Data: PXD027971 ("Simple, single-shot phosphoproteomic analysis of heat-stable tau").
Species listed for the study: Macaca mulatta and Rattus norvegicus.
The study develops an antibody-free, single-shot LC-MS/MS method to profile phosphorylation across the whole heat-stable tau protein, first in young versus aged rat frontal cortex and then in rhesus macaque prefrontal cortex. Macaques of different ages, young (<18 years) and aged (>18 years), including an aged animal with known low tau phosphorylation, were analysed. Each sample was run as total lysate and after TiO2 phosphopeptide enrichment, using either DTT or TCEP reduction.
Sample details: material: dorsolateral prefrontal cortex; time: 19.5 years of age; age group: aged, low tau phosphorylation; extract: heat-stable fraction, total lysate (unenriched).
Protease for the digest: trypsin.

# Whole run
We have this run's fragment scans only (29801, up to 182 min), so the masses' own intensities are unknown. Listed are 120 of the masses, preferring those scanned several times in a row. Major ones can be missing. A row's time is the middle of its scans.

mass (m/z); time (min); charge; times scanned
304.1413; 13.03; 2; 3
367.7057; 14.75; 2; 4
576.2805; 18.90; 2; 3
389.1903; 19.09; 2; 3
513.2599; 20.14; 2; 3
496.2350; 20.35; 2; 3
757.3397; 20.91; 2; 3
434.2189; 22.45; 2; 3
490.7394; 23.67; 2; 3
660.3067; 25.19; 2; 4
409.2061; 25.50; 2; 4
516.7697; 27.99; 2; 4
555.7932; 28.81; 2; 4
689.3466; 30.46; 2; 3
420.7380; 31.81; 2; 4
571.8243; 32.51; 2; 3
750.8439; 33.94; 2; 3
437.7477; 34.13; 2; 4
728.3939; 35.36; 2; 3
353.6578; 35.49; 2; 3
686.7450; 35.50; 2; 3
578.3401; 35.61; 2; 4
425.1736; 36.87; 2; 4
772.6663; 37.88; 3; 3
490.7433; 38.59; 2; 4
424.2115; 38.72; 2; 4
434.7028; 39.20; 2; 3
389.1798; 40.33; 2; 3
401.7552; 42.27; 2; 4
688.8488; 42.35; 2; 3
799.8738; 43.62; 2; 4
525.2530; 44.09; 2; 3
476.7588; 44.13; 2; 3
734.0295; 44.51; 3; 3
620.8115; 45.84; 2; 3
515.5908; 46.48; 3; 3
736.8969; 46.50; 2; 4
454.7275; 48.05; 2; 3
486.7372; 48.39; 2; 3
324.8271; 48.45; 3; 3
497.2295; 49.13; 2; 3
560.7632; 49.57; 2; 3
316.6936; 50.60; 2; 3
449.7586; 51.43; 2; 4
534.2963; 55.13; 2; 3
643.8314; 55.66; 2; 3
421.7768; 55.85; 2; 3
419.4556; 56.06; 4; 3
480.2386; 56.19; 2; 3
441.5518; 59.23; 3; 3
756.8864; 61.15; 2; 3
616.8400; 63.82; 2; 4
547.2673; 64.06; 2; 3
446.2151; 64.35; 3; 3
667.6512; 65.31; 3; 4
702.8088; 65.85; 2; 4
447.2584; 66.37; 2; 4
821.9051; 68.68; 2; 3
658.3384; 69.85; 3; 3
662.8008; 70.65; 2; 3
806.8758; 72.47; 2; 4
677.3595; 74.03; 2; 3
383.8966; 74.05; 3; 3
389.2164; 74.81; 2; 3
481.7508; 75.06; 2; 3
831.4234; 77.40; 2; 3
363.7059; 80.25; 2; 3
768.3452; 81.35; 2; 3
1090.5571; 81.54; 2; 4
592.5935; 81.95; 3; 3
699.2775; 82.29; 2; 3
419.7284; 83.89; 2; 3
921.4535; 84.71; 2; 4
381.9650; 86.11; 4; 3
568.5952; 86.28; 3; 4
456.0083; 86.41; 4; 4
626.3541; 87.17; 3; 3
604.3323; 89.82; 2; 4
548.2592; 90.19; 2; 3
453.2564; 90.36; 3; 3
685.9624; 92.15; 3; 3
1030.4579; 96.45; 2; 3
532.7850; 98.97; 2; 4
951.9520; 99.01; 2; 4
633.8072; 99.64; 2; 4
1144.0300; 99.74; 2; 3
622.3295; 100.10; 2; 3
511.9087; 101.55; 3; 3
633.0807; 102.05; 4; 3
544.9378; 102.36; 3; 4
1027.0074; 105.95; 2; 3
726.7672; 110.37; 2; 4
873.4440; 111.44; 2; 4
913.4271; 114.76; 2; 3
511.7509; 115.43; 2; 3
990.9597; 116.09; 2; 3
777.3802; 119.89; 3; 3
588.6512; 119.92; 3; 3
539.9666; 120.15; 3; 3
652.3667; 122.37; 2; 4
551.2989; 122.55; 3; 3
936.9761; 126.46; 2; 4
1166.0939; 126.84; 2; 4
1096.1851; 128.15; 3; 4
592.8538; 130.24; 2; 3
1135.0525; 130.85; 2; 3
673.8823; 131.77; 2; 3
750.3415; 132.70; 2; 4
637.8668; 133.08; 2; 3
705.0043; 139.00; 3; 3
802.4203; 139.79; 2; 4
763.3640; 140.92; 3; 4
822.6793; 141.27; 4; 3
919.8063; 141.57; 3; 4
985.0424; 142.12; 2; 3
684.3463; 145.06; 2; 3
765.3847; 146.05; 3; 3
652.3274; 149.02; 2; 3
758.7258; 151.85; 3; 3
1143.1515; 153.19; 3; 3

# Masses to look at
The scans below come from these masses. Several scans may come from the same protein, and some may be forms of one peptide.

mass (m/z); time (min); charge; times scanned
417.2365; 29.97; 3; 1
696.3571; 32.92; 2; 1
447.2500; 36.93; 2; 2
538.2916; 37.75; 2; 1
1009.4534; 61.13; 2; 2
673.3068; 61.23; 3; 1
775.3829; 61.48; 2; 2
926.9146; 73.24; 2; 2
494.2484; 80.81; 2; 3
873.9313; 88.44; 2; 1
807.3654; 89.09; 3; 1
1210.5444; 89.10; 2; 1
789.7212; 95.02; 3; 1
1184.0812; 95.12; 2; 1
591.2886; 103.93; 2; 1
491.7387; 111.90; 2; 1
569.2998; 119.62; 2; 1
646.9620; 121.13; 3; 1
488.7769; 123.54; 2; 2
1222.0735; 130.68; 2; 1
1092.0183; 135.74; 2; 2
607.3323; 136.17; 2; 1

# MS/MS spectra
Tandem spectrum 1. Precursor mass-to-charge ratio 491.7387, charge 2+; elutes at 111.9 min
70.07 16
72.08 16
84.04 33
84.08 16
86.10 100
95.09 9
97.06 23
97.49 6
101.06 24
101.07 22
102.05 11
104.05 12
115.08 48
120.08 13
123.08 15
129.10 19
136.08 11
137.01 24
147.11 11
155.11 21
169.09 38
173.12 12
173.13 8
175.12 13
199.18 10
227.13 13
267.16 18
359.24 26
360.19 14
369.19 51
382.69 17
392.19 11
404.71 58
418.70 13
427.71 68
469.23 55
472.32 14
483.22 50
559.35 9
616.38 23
Match: AQS(+79.97)GSLLAR
Probability correct: 85%
Peak labels: immonium L/I 86.10, precursor-NH3 2+ 483.22, immonium Q-NH3 84.04, y3 359.24, y6 616.38, immonium Q 101.07, y4 472.32, y1 175.12, y7 2+ 392.19, y5 559.35

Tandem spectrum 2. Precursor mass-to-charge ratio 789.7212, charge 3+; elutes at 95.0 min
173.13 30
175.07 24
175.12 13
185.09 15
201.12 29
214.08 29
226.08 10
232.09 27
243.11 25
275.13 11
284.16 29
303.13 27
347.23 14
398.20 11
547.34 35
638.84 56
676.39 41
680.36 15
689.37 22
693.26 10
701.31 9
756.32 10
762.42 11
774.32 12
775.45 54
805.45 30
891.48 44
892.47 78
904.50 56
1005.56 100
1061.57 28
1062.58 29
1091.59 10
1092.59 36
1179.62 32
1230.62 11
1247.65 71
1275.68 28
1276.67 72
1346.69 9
Match: SSGASSESVQTVNQTEVESLTVK
Probability correct: 99%
Peak labels: y11 1247.65, y8 904.50, y7 775.45, y6 676.39, y5 547.34, int TV-CO 173.13, int TV 201.12, b3-H2O 214.08, b3 232.09, b4 303.13, int NQ 243.11, b2 175.07, y3 347.23, b9-H2O 774.32, y11-NH3 1230.62, a4 275.13

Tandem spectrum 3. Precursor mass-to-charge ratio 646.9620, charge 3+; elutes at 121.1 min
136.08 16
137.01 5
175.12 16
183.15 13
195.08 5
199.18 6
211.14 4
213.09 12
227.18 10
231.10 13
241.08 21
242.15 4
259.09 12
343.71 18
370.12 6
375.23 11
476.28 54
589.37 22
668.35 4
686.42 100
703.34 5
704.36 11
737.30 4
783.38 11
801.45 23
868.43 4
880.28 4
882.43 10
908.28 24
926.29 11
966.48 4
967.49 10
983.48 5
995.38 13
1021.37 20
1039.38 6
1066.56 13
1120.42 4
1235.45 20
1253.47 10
Match: EEEEEEELVDPLTTVR plus a sodium ion in place of a proton (+21.982 Da), site not determined
Probability correct: 90%
Peak labels: y6 686.42, y4 476.28, b7-H2O 908.28, y7 801.45, y5 589.37, b2-H2O 241.08, b8-H2O 1021.37, b10-H2O 1235.45, y6 2+ 343.71, y1 175.12, int PL-CO 183.15, a2 231.10, int DP 213.09, b2 259.09, b7 926.29, y3 375.23, b10 1253.47, b3-H2O 370.12, b8 1039.38, y12-NH3 2+ 703.34, int PL 211.14, b9-H2O 1120.42

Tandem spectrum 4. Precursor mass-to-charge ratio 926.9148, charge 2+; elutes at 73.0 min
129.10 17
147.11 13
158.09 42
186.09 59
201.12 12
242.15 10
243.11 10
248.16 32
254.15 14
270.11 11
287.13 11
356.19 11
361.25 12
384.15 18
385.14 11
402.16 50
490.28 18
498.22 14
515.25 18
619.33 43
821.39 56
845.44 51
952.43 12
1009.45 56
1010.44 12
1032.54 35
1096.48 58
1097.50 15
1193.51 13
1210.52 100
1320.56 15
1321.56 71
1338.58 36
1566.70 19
Match: NATDLQNSGMSDEELTK
Probability correct: 99%
Peak labels: y11 1210.52, y12-NH3 1321.56, b2 186.09, y10 1096.48, y7 821.39, y9 1009.45, b4 402.16, y5 619.33, a2 158.09, y12 1338.58, y2 248.16, y14 1566.70, b4-H2O 384.15, b5 515.25, y4 490.28, y1-H2O 129.10, y12-H2O 1320.56, b5-NH3 498.22, y11-NH3 1193.51, y1 147.11, y8 952.43, y3 361.25, b4-NH3 385.14, b3 287.13, b3-NH3 270.11, int LQN 356.19, int LQ 242.15, int QN 243.11

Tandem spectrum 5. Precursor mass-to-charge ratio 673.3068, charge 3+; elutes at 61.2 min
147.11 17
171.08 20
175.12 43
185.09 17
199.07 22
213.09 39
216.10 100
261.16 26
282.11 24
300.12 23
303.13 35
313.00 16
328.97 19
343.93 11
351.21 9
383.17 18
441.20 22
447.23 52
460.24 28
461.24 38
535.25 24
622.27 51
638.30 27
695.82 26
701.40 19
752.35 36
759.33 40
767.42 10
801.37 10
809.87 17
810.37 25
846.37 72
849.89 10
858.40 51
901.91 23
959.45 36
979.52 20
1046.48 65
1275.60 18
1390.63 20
Match: TNSPDLDTQSLSHSSGTDR
Probability correct: 99%
Peak labels: b2 216.10, y8 846.37, y10 1046.48, y6 622.27, y16 2+ 858.40, y1 175.12, y7 759.33, int PD 213.09, y9 959.45, y14 2+ 752.35, b3 303.13, y12 2+ 638.30, y13 2+ 695.82, y15 2+ isotope 810.37, y5 535.25, int SPD-H2O 282.11, int SPD 300.12, y17 2+ 901.91, b2-NH3 199.07, int PDLD 441.20, y13 1390.63, y12 1275.60, y15 2+ 809.87, int SP 185.09, y16-NH3 2+ 849.89, y15-NH3 2+ 801.37

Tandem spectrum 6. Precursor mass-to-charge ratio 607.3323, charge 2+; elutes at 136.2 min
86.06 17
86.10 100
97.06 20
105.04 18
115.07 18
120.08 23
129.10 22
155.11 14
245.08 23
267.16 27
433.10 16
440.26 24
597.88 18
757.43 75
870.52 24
Match: EDVLGFLPAPR
Probability correct: 90%
Peak labels: immonium L/I 86.10, y7 757.43, y4 440.26, y8 870.52, b2 245.08, immonium F 120.08

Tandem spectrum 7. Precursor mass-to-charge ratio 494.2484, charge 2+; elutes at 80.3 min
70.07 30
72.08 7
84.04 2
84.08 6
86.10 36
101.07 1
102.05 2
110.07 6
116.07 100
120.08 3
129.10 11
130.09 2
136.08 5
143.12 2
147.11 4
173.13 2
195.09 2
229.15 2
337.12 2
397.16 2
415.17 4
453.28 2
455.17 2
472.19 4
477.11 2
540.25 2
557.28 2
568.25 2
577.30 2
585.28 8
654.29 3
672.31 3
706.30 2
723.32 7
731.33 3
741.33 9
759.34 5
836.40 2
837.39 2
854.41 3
Match: YNHGLSSLP
Probability correct: 99%
Peak labels: y1 116.07, immonium L/I 86.10, immonium P 70.07, b7-H2O 741.33, b5 585.28, immonium H 110.07, immonium Y 136.08, b7 759.34, b4 472.19, b3 415.17, b6-H2O 654.29, b8-H2O 854.41, b6 672.31, int HG 195.09, a5 557.28, b4-NH3 455.17, y2 229.15, b3-H2O 397.16, b5-NH3 568.25

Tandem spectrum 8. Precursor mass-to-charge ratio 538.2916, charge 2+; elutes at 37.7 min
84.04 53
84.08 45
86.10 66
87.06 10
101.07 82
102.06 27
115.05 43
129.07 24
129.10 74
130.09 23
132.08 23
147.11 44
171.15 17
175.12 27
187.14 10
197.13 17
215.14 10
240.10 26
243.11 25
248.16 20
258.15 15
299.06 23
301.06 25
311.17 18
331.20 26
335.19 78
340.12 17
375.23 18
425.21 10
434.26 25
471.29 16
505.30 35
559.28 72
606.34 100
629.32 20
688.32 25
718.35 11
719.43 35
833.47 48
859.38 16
Match: GGQNLTAVSTK
Probability correct: 99%
Peak labels: y6 606.34, immonium Q 101.07, y3 335.19, y1-H2O 129.10, immonium L/I 86.10, immonium Q-NH3 84.04, y8 833.47, immonium K-NH3 84.08, y1 147.11, b2 115.05, y5 505.30, y7 719.43, b3 243.11, y4 434.26, y1-NH3 130.09, y2 248.16, int LT-H2O 197.13, b4-NH3 340.12, int AVS 258.15, int LT 215.14, a2 87.06, int LT-CO 187.14

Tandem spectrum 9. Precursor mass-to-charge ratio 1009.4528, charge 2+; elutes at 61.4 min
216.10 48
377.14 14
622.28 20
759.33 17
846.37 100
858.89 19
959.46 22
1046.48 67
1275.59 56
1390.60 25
The same neutral mass as scan 5, at another charge and at about the same time. The peaks in common include scan 5's b2, y6, y7, y8, y9, y10 and y12.
Match: TNSPDLDTQSLSHSSGTDR
Probability correct: 90%
Peak labels: y8 846.37, y10 1046.48, y12 1275.59, b2 216.10, y13 1390.60, y9 959.46, y6 622.28, y7 759.33

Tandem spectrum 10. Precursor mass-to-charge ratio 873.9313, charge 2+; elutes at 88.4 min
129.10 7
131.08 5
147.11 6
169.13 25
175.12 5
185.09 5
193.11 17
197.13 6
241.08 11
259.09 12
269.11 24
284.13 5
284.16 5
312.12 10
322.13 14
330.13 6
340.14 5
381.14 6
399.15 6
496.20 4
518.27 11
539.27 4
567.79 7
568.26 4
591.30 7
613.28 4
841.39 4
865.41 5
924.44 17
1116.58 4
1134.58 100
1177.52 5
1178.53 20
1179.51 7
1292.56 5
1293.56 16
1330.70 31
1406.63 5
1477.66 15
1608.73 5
Match: EEASPVPLTSNMGSTVK
Probability correct: 90%
Peak labels: y11 1134.58, y13 1330.70, int PV-CO 169.13, y9 924.44, b2 259.09, b2-H2O 241.08, b3-H2O 312.12, y1-H2O 129.10, y11 2+ 567.79, b4-H2O 399.15, int PV 197.13, b3 330.13, y1 147.11, precursor-NH3 2+ 865.41, int SP 185.09, int SPV 284.16, b6 613.28, y11-H2O 1116.58, b5-H2O 496.20

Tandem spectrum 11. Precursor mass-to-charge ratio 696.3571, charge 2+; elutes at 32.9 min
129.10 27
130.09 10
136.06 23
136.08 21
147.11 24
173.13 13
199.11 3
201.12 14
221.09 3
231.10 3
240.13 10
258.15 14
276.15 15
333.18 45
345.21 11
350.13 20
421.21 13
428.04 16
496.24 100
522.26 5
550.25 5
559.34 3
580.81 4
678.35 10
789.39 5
Match: no confident match

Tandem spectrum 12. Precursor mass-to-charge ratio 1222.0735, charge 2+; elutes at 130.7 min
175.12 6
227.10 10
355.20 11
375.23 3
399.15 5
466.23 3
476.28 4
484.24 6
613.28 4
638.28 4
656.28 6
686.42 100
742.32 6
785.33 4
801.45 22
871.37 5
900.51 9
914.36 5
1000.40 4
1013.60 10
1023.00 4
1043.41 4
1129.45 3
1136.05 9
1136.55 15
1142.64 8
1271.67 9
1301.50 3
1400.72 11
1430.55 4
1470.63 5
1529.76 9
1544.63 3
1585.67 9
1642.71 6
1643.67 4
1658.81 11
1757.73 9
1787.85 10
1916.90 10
Relative to scan 3, the neutral mass is about 504.27 Da heavier. The peaks in common include that scan's y1, y3, y4, y6 and y7. Shifted by that mass: scan 3's b7 to 1430.55 (b12 here), b10 to 1757.73 (b15 here).
Match: GDPEKEEEEEEELVDPLTTVR
Probability correct: 99%
Peak labels: y6 686.42, y7 801.45, y19 2+ isotope 1136.55, y14 1658.81, int PEK 355.20, y12 1400.72, y16 1916.90, y9 1013.60, int PE 227.10, y15 1787.85, y8 900.51, y19 2+ 1136.05, y13 1529.76, y11 1271.67, b15 1757.73, y10 1142.64, b6 656.28, y1 175.12, b14 1642.71, int PEKEEE 742.32, int PEKE 484.24, b4 399.15, b8 914.36, int PEKEE 613.28, b12 1430.55, b7 785.33, y17 2+ 1023.00, y4 476.28, b9 1043.41, b6-H2O 638.28, y3 375.23, b11 1301.50

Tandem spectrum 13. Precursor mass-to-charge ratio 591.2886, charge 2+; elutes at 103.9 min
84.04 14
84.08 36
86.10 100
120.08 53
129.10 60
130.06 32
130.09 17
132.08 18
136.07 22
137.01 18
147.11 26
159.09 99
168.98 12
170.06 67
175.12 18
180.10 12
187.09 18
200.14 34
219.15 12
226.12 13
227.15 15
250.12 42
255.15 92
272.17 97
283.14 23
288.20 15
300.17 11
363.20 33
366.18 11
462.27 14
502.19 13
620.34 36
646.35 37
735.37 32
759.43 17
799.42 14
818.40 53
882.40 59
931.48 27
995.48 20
Match: WLM(+15.99)DGTVLCK
Probability correct: 99%
Peak labels: immonium L/I 86.10, immonium W 159.09, a2 272.17, y1-H2O 129.10, y8 882.40, y8-CH4SO 818.40, y2 250.12, y6 620.34, immonium K-NH3 84.08, y3 363.20, y7 735.37, y9-CH4SO 931.48, y1 147.11, y9 995.48, y1-NH3 130.09, y4 462.27, b2 300.17

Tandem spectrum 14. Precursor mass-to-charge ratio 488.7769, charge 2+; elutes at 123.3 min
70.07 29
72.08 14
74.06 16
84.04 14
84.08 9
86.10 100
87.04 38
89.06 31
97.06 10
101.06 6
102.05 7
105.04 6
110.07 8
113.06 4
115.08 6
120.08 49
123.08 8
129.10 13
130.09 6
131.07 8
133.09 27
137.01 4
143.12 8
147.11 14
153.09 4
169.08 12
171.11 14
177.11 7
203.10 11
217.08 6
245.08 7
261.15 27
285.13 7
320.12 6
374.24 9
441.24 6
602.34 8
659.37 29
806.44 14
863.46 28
Match: LGFGDLIGGK
Probability correct: 99%
Peak labels: immonium L/I 86.10, immonium F 120.08, y7 659.37, y9 863.46, y3 261.15, y8 806.44, y1 147.11, b2 171.11, y1-H2O 129.10, y4 374.24, immonium K-NH3 84.08, y6 602.34, a2 143.12, int FGD 320.12, y1-NH3 130.09

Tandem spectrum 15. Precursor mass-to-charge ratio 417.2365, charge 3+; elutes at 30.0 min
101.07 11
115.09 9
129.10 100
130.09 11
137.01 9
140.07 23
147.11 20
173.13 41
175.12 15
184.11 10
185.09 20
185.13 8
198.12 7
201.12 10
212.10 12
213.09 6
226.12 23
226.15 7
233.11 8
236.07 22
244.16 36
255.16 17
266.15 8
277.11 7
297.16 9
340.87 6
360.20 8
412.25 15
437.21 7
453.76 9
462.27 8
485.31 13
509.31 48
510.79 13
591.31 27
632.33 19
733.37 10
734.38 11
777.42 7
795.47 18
Match: QTPQASKPPAPK
Probability correct: 99%
Peak labels: y1-H2O 129.10, y5 509.31, y2 244.16, y1 147.11, y8 795.47, y5 2+ 255.16, y4 412.25, y10 2+ 510.79, b2-H2O 212.10, y1-NH3 130.09, a1 101.07, y9-NH3 2+ 453.76, int PQA 297.16, y9 2+ 462.27, int PPA 266.15, y2-H2O 226.15, b4-H2O 437.21, y10 3+ 340.87, b2-NH3 213.09

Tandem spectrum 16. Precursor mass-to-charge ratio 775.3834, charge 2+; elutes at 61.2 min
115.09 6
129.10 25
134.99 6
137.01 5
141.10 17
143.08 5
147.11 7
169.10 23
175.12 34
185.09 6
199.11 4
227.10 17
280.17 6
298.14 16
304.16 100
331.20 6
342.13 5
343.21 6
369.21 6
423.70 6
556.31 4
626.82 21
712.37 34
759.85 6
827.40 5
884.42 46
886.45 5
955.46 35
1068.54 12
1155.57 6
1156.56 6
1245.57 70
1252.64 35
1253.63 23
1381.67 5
Match: APEPSLAGDGGPSAPAR
Probability correct: 99%
Peak labels: y10 884.42, y11 955.46, y1 175.12, y8 712.37, b2 169.10, y14 2+ 626.82, int PE 227.10, a2 141.10, b3 298.14, y12 1068.54, int PS 185.09, int PSLA 369.21, y3 343.21, y13 1155.57, y9 827.40, y15 1381.67, int PE-CO 199.11

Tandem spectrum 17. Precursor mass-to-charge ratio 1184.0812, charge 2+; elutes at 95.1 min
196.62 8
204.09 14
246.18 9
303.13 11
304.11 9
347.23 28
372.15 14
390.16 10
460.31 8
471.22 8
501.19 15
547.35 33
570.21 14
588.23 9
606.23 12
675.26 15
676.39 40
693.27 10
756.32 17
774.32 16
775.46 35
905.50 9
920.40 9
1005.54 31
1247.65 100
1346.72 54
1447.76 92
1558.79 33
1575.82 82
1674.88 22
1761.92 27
The same neutral mass as scan 2, in a different charge state and at about the same time. Shared peaks include scan 2's b4, y3, y5, y6, y7 and y11.
Match: SSGASSESVQTVNQTEVESLTVK
Probability correct: 99%
Peak labels: y11 1247.65, y13 1447.76, y14 1575.82, y12 1346.72, y6 676.39, y7 775.46, y5 547.35, y14-NH3 1558.79, y9 1005.54, y3 347.23, y16 1761.92, y15 1674.88, b9-H2O 774.32, b8-H2O 675.26, b5-H2O 372.15, b7 606.23, b4 303.13, b8 693.27, b5 390.16, int SSE 304.11, y2 246.18, b10 920.40, b7-H2O 588.23, y4 460.31

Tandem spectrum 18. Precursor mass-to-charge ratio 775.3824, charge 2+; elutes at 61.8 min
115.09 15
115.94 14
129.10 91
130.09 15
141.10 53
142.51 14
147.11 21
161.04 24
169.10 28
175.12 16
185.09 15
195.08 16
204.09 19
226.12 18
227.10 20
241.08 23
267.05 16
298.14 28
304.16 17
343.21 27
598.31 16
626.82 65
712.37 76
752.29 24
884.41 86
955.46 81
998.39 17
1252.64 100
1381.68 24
Same precursor as scan 16. The peaks in common include scan 16's b3, y1, y3, y8, y10, y11, y14 2+ and y15.
Match: APEPSLAGDGGPSAPAR
Probability correct: 90%
Peak labels: y14 1252.64, y10 884.41, y11 955.46, y8 712.37, y14 2+ 626.82, a2 141.10, b3 298.14, b2 169.10, y3 343.21, y15 1381.68, int PE 227.10, y1 175.12, int PS 185.09

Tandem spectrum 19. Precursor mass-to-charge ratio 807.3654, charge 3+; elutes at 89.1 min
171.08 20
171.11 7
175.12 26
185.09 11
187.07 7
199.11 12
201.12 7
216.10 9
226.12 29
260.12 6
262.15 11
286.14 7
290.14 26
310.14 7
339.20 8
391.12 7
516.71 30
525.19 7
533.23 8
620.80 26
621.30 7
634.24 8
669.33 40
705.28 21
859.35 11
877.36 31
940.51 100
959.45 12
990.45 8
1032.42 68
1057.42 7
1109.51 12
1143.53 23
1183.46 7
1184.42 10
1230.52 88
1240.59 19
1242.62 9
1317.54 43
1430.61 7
Match: QSYGESPQLLSPTPTEGDQDDR
Probability correct: 90%
Peak labels: y11 1230.52, y9 1032.42, y12 1317.54, b8 877.36, y9 2+ 516.71, int PQ 226.12, y1 175.12, y2 290.14, y6 705.28, int PT 199.11, int SP 185.09, b8-H2O 859.35, b2 216.10, b9 990.45, y4 533.23, int PQL 339.20, b6-H2O 634.24, int PT-CO 171.11, int SPT 286.14, int GE 187.07, int LS 201.12

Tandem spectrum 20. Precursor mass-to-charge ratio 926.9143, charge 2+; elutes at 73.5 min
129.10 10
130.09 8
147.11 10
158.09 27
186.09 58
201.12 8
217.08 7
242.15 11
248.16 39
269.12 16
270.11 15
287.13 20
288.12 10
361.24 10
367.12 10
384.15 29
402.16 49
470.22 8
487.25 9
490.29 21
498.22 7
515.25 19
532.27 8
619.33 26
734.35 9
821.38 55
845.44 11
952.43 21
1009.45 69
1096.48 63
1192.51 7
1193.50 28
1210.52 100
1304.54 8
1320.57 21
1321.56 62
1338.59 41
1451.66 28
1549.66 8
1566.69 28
The same precursor as scan 4. Recurring here: scan 4's y5, y7, y8, y9, y10, y11, y12 and y14.
Match: NATDLQNSGMSDEELTK
Probability correct: 99%
Peak labels: y11 1210.52, y9 1009.45, y10 1096.48, y12-NH3 1321.56, b2 186.09, y7 821.38, b4 402.16, y12 1338.59, y2 248.16, b4-H2O 384.15, y14 1566.69, y13 1451.66, y11-NH3 1193.50, a2 158.09, y5 619.33, y4 490.29, y12-H2O 1320.57, y8 952.43, b3 287.13, b5 515.25, b3-H2O 269.12, b3-NH3 270.11, int LQ 242.15, y3 361.24, int ATD 288.12, y1 147.11, y1-H2O 129.10, y6 734.35, a5 487.25, y1-NH3 130.09, y14-NH3 1549.66, y11-H2O 1192.51, b5-NH3 498.22, int TD 217.08

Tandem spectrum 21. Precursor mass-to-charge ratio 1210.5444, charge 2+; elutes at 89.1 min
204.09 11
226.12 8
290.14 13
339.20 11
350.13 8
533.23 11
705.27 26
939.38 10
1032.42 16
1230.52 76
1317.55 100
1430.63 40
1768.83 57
Same neutral mass as scan 19, in a different charge state and at about the same time. Shared peaks include that scan's y2, y4, y6, y9, y11 and y12.
Match: QSYGESPQLLSPTPTEGDQDDR
Probability correct: 90%
Peak labels: y12 1317.55, y11 1230.52, y16 1768.83, y13 1430.63, y6 705.27, y9 1032.42, y2 290.14, int PQL 339.20, y4 533.23, int PQ 226.12

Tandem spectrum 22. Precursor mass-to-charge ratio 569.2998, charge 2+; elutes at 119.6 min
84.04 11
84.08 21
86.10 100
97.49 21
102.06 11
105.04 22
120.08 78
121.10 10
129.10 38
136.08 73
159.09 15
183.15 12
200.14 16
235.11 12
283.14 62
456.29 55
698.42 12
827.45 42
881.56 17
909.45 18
Match: YFELEPLAR
Probability correct: 70%
Peak labels: immonium L/I 86.10, immonium F 120.08, immonium Y 136.08, a2 283.14, y4 456.29, y7 827.45, y6 698.42, immonium E 102.06, immonium E-H2O 84.04

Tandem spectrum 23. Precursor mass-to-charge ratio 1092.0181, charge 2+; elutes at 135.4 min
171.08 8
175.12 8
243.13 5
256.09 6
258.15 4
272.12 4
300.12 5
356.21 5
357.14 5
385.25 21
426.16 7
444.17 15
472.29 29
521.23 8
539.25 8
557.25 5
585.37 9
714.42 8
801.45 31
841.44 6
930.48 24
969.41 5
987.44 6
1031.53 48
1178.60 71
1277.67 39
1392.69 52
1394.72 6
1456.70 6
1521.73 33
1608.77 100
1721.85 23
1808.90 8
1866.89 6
Match: STEGSLSEDVFTESELSPIR
Probability correct: 99%
Peak labels: y14 1608.77, y10 1178.60, y12 1392.69, y9 1031.53, y11 1277.67, y13 1521.73, y7 801.45, y4 472.29, y8 930.48, y15 1721.85, y3 385.25, b5-H2O 444.17, y5 585.37, y1 175.12, b2-H2O 171.08, y6 714.42, b3-H2O 300.12, b4-H2O 357.14, b6-H2O 557.25, int EL 243.13, int GSL 258.15

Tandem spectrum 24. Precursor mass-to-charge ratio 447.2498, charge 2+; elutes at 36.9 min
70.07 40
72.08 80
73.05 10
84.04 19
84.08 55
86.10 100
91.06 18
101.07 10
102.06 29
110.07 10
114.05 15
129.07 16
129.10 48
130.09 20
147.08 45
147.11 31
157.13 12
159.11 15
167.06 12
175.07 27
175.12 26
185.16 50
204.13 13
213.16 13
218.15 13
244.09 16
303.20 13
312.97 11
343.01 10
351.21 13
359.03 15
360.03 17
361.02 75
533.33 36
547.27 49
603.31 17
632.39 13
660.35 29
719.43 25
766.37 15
Match: SSSVTTLAK
Probability correct: 99%
Peak labels: immonium L/I 86.10, immonium V 72.08, immonium K-NH3 84.08, y1-H2O 129.10, a2 147.08, y5 533.33, y1 147.11, b2 175.07, y7 719.43, y1-NH3 130.09, b3-H2O 244.09, y7-H2O 2+ 351.21, y6 632.39, y2 218.15

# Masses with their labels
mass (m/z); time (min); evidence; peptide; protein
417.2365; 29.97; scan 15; QTPQASKPPAPK; OXR1
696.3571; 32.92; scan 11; unknown; -
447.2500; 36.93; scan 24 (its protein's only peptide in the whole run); SSSVTTLAK; KIAA1549 like (F7HE95) (rests on one peptide)
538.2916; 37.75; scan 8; GGQNLTAVSTK; SYNRG
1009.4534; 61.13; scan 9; TNSPDLDTQSLSHSSGTDR; ABLIM2
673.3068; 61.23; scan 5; TNSPDLDTQSLSHSSGTDR; ABLIM2
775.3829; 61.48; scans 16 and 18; APEPSLAGDGGPSAPAR; SNX18
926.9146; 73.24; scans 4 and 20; NATDLQNSGMSDEELTK; PEX19
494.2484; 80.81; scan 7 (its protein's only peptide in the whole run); YNHGLSSLP; CHCH domain-containing protein (G8F1D7) (rests on one peptide)
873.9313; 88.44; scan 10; EEASPVPLTSNMGSTVK; SYNRG
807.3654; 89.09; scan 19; QSYGESPQLLSPTPTEGDQDDR; ABLIM2
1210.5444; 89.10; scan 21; QSYGESPQLLSPTPTEGDQDDR; ABLIM2
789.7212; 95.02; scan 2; SSGASSESVQTVNQTEVESLTVK; OXR1
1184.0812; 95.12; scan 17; SSGASSESVQTVNQTEVESLTVK; OXR1
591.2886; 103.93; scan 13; WLM(+15.99)DGTVLCK; Transgelin (A0A8J8Y7B5)
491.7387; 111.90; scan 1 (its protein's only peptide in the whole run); AQS(+79.97)GSLLAR; PPP1R26 (rests on one peptide)
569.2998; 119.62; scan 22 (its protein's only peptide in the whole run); YFELEPLAR (uncertain); ARL15, if the peptide is right (rests on one peptide)
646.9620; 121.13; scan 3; EEEEEEELVDPLTTVR and a sodium ion in place of a proton (+21.982 Da), position not fixed by the fragments; Cytochrome b-c1 complex subunit 6 (G7MGR1)
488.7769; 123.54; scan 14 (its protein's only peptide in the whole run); LGFGDLIGGK; COX19 (rests on one peptide)
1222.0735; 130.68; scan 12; GDPEKEEEEEEELVDPLTTVR; Cytochrome b-c1 complex subunit 6 (G7MGR1)
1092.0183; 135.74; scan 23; STEGSLSEDVFTESELSPIR; OXR1
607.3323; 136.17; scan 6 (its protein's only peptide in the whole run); EDVLGFLPAPR; PALM3 (rests on one peptide)

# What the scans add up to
- Scans 2, 15, 17 and 23: 3 peptides of Oxidation resistance protein 1 (OXR1, A0A5F7ZXG1). These scans cover residues 33-44, 330-349 and 363-385 of its 874 residues.
- Scans 3 and 12: 2 peptides of Cytochrome b-c1 complex subunit 6 (EGK_00714, G7MGR1). These scans cover residues 14-34 of its 91 residues.
- Scans 5, 9, 19 and 21: 2 peptides of Actin-binding LIM protein 2 (ABLIM2, H9G0T0). These scans cover residues 345-366 and 519-537 of its 617 residues.
- Scans 8 and 10: 2 peptides of Synergin gamma (SYNRG, H9Z4W9). These scans cover residues 639-666 of its 1236 residues.